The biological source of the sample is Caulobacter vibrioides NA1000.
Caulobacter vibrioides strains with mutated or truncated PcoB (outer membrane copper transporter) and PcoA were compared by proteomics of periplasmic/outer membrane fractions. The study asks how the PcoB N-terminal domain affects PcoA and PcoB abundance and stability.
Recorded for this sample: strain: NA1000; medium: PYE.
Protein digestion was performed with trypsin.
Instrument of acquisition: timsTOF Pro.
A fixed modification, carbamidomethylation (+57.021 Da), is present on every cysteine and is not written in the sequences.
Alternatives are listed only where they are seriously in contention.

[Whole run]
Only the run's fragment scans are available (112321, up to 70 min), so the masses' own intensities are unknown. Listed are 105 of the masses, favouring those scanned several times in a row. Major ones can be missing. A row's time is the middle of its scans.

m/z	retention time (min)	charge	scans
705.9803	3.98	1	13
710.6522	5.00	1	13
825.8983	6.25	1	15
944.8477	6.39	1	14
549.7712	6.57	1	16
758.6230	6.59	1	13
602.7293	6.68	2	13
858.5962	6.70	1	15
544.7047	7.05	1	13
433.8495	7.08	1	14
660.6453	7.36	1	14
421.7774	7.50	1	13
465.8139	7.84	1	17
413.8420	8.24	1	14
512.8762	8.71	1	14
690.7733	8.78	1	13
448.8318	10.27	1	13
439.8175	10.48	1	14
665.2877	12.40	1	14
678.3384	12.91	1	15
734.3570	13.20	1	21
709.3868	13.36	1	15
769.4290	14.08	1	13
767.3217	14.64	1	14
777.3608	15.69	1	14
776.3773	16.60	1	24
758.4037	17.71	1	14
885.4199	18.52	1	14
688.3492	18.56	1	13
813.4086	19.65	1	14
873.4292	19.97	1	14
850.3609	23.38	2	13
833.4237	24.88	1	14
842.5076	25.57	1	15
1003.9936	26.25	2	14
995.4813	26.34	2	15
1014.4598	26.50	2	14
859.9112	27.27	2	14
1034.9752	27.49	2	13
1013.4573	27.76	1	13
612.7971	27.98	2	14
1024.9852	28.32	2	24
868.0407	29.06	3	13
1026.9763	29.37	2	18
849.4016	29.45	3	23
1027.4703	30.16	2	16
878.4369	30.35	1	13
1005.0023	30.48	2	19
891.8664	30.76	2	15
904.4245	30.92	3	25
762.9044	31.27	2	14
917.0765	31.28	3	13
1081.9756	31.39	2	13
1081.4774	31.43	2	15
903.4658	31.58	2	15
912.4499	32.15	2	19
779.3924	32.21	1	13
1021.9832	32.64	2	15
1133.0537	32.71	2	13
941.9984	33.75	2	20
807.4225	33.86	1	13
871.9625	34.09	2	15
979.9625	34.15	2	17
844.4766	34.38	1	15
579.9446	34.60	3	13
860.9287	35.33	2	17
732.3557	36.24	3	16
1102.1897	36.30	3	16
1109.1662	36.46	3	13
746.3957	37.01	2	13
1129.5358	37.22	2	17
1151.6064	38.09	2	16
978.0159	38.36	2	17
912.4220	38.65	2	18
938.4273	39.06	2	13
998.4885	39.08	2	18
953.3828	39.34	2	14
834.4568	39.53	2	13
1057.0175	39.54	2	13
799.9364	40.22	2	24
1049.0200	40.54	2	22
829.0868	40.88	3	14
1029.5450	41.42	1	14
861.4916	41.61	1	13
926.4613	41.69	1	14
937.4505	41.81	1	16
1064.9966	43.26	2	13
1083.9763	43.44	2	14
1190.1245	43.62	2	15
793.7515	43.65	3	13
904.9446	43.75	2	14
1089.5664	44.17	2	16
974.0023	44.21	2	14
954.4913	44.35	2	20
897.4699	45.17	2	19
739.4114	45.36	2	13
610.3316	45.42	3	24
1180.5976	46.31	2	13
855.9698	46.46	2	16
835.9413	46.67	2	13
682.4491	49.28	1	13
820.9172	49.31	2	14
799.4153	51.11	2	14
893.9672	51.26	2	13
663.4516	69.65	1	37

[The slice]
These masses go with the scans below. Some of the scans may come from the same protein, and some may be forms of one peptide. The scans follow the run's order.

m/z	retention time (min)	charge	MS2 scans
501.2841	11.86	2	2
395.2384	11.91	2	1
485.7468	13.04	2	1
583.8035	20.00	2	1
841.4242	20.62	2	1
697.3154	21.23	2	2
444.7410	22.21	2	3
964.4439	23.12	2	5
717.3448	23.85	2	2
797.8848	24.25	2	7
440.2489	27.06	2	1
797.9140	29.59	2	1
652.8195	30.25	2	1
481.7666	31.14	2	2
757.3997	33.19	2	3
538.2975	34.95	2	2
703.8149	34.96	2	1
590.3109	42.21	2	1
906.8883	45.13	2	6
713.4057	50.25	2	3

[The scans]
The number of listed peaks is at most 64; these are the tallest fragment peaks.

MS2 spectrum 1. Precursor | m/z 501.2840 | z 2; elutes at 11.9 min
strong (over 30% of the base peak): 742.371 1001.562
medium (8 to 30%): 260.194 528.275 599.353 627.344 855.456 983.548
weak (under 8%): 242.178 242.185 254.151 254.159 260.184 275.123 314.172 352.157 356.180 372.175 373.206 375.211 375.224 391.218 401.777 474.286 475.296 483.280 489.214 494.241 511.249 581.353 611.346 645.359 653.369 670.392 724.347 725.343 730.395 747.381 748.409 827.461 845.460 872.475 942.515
Fragment assignments: parent (1001.562); b6 (742.371); y2 (260.194); b4 (528.275); b5 (627.344); b7 (855.456); a5 (599.353); y7-H2O (827.461); b6-NH3 (725.343); b6-H2O (724.347); y6 (748.409); HVD internal (352.157); b3-H2O (373.206); b3 (391.218); y3 (375.224); y5 (611.346); y7 (845.460); y6-H2O (730.395); b2 (254.159); b4-NH3 (511.249); b5 2+ (314.172); y4 (474.286); HH internal (275.123); HHVD internal (489.214); y2-H2O (242.185); PHH internal (372.175)
Leading candidate: RPHHVDLK
Reliability: 99%

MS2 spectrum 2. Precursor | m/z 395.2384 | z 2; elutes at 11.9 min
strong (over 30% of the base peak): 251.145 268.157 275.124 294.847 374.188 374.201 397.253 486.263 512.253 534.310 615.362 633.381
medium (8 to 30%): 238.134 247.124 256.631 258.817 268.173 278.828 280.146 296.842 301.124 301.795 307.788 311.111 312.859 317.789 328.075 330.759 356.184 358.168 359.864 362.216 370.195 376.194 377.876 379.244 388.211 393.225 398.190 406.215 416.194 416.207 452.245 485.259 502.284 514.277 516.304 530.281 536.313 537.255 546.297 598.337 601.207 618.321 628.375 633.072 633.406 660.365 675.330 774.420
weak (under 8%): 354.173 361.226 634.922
Fragment assignments: y5 (633.381); y4 (534.310); y3 (397.253); b5 (530.281); y3-H2O (379.244); a5 (502.284); b4 (393.225); y4-H2O (516.304)
Leading candidate: GVVHHLK
Reliability: 95%

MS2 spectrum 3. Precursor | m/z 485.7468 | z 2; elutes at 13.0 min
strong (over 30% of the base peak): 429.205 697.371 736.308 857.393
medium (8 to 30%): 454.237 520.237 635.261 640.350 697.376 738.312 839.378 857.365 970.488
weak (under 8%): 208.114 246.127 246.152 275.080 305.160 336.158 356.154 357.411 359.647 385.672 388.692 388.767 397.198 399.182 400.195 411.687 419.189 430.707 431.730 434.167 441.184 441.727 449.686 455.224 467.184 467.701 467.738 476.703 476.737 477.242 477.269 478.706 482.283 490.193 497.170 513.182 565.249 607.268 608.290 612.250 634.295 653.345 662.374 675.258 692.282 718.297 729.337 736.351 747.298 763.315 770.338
Fragment assignments: y8 (857.393); y8 2+ (429.205); y8-H2O (839.378); parent (970.488); y7 (697.376); y6 (640.350); y4 (482.283); CGG internal (275.080); a2 (246.127); parent-NH3 2+ (477.242); parent-H2O 2+ (476.737); y2 (246.152)
Leading candidate: LCGGTHVAR
Reliability: 98%

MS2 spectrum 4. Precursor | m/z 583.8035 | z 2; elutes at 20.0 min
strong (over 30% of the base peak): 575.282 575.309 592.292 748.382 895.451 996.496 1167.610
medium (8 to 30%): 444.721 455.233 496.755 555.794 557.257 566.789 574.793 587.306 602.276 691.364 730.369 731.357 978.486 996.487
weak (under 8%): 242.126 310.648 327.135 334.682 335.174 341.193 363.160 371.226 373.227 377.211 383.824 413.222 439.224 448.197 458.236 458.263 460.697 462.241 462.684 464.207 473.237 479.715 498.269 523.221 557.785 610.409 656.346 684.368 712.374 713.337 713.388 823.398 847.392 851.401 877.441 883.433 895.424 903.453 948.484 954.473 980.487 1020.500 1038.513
Fragment assignments: y9 (996.496); y7 (748.382); y8 (895.451); y5 (592.292); b6 (575.309); y4 (455.233); y9-H2O (978.486); parent-H2O 2+ (574.793); y6 (691.364); y7-NH3 (731.357); b9 (883.433); b7 (712.374); y3 (341.193); b10 (1020.500); b5-H2O (458.236)
Leading candidate: GLTFGVHNGHK
Reliability: 99%

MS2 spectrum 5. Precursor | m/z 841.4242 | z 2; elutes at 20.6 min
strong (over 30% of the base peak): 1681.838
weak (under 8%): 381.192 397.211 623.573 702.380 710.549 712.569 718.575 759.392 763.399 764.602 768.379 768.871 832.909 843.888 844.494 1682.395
Fragment assignments: parent (1681.838); parent-NH3 2+ (832.909); b14 2+ (768.379); b3 (381.192); b6 (702.380); b7 (759.392)
Leading candidate: RSHHALGANSFIEDK
Reliability: 90%

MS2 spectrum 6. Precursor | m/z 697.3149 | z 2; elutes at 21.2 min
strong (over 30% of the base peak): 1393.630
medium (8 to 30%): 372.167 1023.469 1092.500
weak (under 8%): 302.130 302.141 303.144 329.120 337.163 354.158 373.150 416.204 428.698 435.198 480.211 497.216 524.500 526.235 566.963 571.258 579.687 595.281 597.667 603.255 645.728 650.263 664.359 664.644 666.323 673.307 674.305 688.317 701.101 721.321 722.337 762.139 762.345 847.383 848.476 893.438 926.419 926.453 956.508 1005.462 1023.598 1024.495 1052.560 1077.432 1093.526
Fragment assignments: parent (1393.630); b3 (372.167); b10 (1092.500); y7 (721.321); y11-H2O 2+ (571.258); b11 2+ (595.281); y10-NH3 (1005.462); b3-H2O (354.158); b5 (526.235); parent-H2O 2+ (688.317); y3 (302.130); b6 2+ (337.163); b6 (673.307)
Leading candidate: AYHPGFPQGHPGE
Reliability: 40%

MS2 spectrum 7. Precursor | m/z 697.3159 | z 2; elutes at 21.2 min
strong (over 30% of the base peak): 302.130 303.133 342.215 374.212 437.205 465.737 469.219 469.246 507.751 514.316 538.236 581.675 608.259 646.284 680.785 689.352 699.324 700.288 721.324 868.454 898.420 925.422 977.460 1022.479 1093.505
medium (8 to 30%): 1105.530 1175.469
Fragment assignments: y10 (1022.479); b8 (898.420); b10-NH3 2+ (538.236); y3 (302.130); y7 (721.324); b4 (469.219); y9 (925.422)
Leading candidate: AYHPGFPQGHPGE
Reliability: 65%

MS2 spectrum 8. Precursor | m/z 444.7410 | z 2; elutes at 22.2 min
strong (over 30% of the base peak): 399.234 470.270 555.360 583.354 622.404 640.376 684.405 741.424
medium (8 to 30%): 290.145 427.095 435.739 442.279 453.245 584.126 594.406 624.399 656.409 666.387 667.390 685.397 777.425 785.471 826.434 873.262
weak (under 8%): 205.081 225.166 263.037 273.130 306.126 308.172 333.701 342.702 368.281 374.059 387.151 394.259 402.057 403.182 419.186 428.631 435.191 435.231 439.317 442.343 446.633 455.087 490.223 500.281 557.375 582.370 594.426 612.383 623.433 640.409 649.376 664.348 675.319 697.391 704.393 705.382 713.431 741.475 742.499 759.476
Fragment assignments: b5 (583.354); a5 (555.360); b4 (470.270); b7 (741.424); b3 (399.234); b6 (684.405); a6 (656.409); b6-H2O (666.387); parent-H2O 2+ (435.739); a4 (442.279); b4-NH3 (453.245); a7 (713.431); y2 (205.081); b6-H2O 2+ (333.701); b6 2+ (342.702); y3 (306.126)
Leading candidate: RIEALTGE
Reliability: 95%

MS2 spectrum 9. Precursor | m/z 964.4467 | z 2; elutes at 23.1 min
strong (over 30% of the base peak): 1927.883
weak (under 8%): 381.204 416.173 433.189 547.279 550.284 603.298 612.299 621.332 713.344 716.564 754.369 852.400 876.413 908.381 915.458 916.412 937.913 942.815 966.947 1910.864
Fragment assignments: parent (1927.883); y16 2+ (852.400); b14 2+ (754.369); b4 (433.189); b6 (603.298)
Leading candidate: SHHALGANSFIEDKDTGE
Reliability: 60%

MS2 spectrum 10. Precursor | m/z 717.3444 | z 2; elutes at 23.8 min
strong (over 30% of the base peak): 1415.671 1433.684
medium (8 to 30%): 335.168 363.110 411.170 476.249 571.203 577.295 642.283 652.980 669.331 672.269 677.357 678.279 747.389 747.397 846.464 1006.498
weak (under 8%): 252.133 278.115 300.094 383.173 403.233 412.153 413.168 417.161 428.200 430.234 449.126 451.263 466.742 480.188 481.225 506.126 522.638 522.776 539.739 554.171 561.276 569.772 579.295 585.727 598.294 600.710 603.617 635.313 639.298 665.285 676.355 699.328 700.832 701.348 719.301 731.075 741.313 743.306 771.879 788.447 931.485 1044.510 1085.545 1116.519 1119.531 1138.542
Fragment assignments: parent (1433.684); y6 (577.295); b4-NH3 (411.170); y8 (747.397); b5-NH3 (571.203); y9 (846.464); y10 (1006.498); y5 (476.249); b4 (428.200); b7-NH3 (741.313); b11 (1116.519); y11-H2O (1119.531); y7 (676.355)
Leading candidate: QPAMCVAVTGTNGK
Reliability: 99%

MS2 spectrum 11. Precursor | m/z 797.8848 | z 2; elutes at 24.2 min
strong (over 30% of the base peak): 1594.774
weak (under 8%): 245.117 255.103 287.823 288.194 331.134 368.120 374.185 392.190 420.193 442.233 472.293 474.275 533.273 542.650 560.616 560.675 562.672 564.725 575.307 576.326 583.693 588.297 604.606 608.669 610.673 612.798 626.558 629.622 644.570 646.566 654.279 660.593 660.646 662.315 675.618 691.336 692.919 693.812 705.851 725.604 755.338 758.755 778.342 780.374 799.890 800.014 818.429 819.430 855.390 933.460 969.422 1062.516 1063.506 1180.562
Fragment assignments: parent (1594.774); y9 (1062.516); y7 (818.429); b4 (420.193); a4 (392.190); b6 (662.315); y5 (575.307); y4 (474.275); b12 2+ (654.279); y10 2+ (588.297); b5 (533.273); y8 (933.460)
Leading candidate: ANSFIEDKDTGELR
Reliability: 90%

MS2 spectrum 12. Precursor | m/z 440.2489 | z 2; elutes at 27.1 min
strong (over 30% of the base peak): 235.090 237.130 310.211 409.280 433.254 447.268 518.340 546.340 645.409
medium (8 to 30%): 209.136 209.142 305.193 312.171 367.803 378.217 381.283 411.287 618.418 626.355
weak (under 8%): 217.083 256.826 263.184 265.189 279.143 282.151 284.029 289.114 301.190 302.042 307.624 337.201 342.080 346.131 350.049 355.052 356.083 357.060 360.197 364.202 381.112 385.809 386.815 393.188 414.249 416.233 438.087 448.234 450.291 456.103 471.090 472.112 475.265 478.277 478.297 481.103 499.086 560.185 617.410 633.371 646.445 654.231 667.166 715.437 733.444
Fragment assignments: b5 (546.340); b4 (433.254); b6 (645.409); PVL internal (310.211); b2 (237.130); y2 (235.090); a5 (518.340); VPVL internal (409.280); a2 (209.142); a6 (617.410); y2-H2O (217.083)
Leading candidate: HVPVLVSE
Reliability: 85%

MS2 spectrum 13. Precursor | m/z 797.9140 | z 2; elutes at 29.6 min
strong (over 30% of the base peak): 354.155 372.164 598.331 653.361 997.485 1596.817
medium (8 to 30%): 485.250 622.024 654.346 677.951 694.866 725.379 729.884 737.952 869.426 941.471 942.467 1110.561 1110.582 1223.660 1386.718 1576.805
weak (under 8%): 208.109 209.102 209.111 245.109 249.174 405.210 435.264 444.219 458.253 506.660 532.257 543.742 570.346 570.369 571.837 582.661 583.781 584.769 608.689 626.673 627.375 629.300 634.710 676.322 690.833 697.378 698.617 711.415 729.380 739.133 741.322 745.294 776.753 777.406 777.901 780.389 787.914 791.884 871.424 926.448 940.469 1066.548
Fragment assignments: b3 (372.164); b5 (598.331); y9 (997.485); y5 (653.361); b3-H2O (354.155); b4 (485.250); y12 (1386.718); y11 (1223.660); y7 (869.426); y10 (1110.582); b9 (942.467); b2 (209.102); y13 2+ (729.380); y8 (940.469)
Leading candidate: HAYLLGASEPLMHR
Reliability: 99%

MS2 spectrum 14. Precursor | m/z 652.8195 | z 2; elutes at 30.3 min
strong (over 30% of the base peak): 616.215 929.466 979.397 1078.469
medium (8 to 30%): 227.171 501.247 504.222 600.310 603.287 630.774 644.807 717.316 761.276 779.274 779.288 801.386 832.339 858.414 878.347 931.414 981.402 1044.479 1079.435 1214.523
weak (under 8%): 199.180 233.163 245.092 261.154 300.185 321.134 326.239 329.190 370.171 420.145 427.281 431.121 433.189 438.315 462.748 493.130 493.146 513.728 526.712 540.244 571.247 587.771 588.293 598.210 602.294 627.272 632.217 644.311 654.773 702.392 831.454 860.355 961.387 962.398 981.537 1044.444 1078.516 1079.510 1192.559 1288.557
Fragment assignments: y9 (1078.469); y8 (979.397); y5 (616.215); y7 (878.347); b2 (227.171); y6 (779.288); y6-H2O (761.276); y5-H2O (598.210); b3 (326.239); parent-NH3 2+ (644.311); b4 (427.281); a2 (199.180); y7-H2O (860.355); y8-H2O (961.387)
Leading candidate: LLVTVYHTDDE
Reliability: 99%

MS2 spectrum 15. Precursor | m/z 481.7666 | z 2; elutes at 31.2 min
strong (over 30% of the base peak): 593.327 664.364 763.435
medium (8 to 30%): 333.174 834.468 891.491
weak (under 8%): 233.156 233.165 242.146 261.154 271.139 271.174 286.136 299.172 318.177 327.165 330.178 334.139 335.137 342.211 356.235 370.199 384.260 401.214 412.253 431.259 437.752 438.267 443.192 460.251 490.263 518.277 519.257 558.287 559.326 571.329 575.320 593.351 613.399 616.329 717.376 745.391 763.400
Fragment assignments: y6 (664.364); y5 (593.327); y7 (763.435); y8 (834.468); y9 (891.491); y3 (333.174); a4 (271.174); y5-H2O (575.320); FGE internal (334.139); b4 (299.172)
Leading candidate: AGAVALFGEK
Reliability: 99%

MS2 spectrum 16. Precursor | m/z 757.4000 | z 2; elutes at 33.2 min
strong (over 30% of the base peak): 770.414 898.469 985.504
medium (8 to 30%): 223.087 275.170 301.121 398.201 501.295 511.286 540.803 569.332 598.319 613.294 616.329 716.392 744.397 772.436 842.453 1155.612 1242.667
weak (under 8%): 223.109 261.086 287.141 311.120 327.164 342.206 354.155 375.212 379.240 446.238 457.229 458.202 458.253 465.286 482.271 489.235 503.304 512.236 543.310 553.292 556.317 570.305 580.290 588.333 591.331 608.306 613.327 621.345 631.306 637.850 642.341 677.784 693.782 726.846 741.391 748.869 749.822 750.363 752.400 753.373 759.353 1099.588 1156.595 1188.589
Fragment assignments: y8 (770.414); y11 (985.504); y10 (898.469); b6-H2O (511.286); b7 (616.329); b7-H2O (598.319); a9 (716.392); b5-H2O (398.201); y13 (1155.612); b9 (744.397); y14 (1242.667); y12-H2O 2+ (540.803); y5 (489.235); a7 (588.333); y8-H2O (752.400)
Leading candidate: GTLSGLSGAPALDAAGR
Reliability: 90%

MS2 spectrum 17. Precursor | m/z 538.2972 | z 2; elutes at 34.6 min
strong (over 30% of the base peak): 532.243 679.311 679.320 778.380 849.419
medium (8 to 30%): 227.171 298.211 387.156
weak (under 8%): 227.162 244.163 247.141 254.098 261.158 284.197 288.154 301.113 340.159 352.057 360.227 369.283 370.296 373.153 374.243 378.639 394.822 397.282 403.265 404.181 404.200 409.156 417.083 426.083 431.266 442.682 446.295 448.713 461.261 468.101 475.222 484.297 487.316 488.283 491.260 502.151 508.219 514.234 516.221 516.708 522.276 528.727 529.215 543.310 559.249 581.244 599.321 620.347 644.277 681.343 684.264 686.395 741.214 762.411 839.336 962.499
Fragment assignments: y9 (849.419); y7 (679.320); y8 (778.380); y6 (532.243); b3 (298.211); b2 (227.171); y4-NH3 (387.156); y5 (475.222); y10 (962.499); a4 (369.283); y4 (404.181); VF internal (247.141); y7 2+ (340.159); b4 (397.282); IAV internal (284.197); IAVF internal (431.266); y6-H2O (514.234); AGGD internal (301.113)
Leading candidate: LIAVFGAGGDR
Reliability: 99%

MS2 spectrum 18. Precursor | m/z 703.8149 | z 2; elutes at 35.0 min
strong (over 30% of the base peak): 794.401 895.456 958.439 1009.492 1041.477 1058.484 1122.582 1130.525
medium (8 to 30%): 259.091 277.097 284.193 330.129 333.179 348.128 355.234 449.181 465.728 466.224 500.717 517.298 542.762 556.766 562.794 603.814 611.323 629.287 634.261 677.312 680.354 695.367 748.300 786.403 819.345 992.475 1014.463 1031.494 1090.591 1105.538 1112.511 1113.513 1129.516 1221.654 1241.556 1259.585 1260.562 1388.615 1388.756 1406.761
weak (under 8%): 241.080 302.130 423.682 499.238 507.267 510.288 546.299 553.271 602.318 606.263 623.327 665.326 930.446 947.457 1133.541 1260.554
Fragment assignments: b10-H2O (1041.477); b9 (958.439); b11 (1130.525); y2-H2O (259.091); b7 (748.300); y4 (449.181); y3-H2O (330.129); b12-H2O (1241.556); b12 (1259.585); b11-H2O 2+ (556.766); b11-H2O (1112.511); b5 (634.261); a9 (930.446); y10 2+ (499.238); a5 (606.263)
Leading candidate: FDFSHGGPLTAEE
Reliability: 99%

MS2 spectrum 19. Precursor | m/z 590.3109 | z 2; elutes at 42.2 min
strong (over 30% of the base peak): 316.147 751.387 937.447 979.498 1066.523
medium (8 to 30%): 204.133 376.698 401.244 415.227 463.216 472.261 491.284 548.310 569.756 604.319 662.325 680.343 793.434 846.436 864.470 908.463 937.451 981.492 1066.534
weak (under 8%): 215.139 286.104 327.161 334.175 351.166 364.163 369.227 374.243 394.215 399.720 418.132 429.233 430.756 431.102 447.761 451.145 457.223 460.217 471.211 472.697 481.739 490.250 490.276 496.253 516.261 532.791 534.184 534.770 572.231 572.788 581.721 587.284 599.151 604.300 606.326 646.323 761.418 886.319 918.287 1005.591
Fragment assignments: y6 (751.387); y8 (979.498); b3 (316.147); y9 (1066.534); y5 (604.319); y7 (864.470); SDLF internal (463.216); y8 2+ (490.250); y4 (490.276); y8-NH3 2+ (481.739); y3 (334.175); b4 (429.233)
Leading candidate: LSDLFNRPFA
Reliability: 99%

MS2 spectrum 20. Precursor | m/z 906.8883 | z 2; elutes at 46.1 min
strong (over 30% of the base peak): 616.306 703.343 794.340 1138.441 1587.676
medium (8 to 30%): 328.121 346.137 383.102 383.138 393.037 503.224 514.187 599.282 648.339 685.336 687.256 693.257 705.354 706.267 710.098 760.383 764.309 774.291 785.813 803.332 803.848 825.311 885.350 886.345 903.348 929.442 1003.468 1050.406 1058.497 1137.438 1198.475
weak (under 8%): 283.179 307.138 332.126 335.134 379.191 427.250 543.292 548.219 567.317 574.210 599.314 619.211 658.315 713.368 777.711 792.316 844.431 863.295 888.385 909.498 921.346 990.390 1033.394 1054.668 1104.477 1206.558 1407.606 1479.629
Fragment assignments: -
Leading candidate: no confident match

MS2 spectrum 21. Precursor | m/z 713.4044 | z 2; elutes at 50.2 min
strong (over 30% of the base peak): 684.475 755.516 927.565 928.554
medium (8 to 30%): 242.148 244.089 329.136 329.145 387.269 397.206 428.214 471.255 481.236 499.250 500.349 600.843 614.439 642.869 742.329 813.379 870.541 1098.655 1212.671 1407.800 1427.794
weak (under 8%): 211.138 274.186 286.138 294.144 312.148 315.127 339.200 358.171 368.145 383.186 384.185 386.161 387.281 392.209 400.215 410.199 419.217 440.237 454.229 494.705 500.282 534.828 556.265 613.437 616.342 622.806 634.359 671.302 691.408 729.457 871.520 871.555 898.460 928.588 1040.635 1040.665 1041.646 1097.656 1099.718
Fragment assignments: y9 (927.565); b5 (499.250); b3 (242.148); y8 (870.541); a5 (471.255); b5-H2O (481.236); AVEQ internal (428.214); EQG internal (315.127); b6 (556.265)
Leading candidate: AAVEQGLIDLVAAR
Reliability: 60%

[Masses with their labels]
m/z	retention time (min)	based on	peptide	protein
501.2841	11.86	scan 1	RPHHVDLK	rpmF
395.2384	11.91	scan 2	GVVHHLK	murE
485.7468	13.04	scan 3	LCGGTHVAR	alaS
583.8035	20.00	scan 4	GLTFGVHNGHK	rpsS
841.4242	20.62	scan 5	RSHHALGANSFIEDK	rpmF
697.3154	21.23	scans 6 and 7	AYHPGFPQGHPGE (uncertain)	Trypsin-like peptidase (A0A0H3C3U5), if the peptide is right
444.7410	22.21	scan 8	RIEALTGE	alaS
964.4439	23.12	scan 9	SHHALGANSFIEDKDTGE (uncertain)	rpmF, if the peptide is right
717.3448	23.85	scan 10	QPAMCVAVTGTNGK	murE
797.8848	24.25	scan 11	ANSFIEDKDTGELR	rpmF
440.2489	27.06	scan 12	HVPVLVSE	rpsS
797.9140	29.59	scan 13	HAYLLGASEPLMHR	alaS
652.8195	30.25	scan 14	LLVTVYHTDDE	alaS
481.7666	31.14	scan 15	AGAVALFGEK	alaS
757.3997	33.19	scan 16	GTLSGLSGAPALDAAGR	Trypsin-like peptidase (A0A0H3C3U5)
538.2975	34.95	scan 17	LIAVFGAGGDR	murE
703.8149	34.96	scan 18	FDFSHGGPLTAEE	alaS
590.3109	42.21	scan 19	LSDLFNRPFA	murE
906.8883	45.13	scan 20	no label	-
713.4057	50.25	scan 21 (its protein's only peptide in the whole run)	AAVEQGLIDLVAAR (uncertain)	Enoyl-CoA hydratase/isomerase family protein (A0A0H3C9C7), if the peptide is right (rests on one peptide)

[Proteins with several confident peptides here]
- Scans 1, 5 and 11: 3 peptides of Large ribosomal subunit protein bL32 (rpmF, B8GW65). These scans cover residues 17-45 of its 60 residues. Scan 9 may belong here too.
- Scans 2, 10, 17 and 19: 4 peptides of UDP-N-acetylmuramoyl-L-alanyl-D-glutamate--2,6-diaminopimelate ligase (murE, Q9A595). These scans cover residues 5-14, 95-108, 286-292 and 373-383 of its 486 residues.
- Scans 3, 8, 13, 14, 15 and 18: 6 peptides of Alanine--tRNA ligase (alaS, Q9A5C1). These scans cover residues 125-135, 312-325, 595-607, 638-647, 672-680 and 701-708 of its 880 residues.
- Scans 4 and 12: 2 peptides of Small ribosomal subunit protein uS19 (rpsS, B8H4D8). These scans cover residues 46-64 of its 92 residues.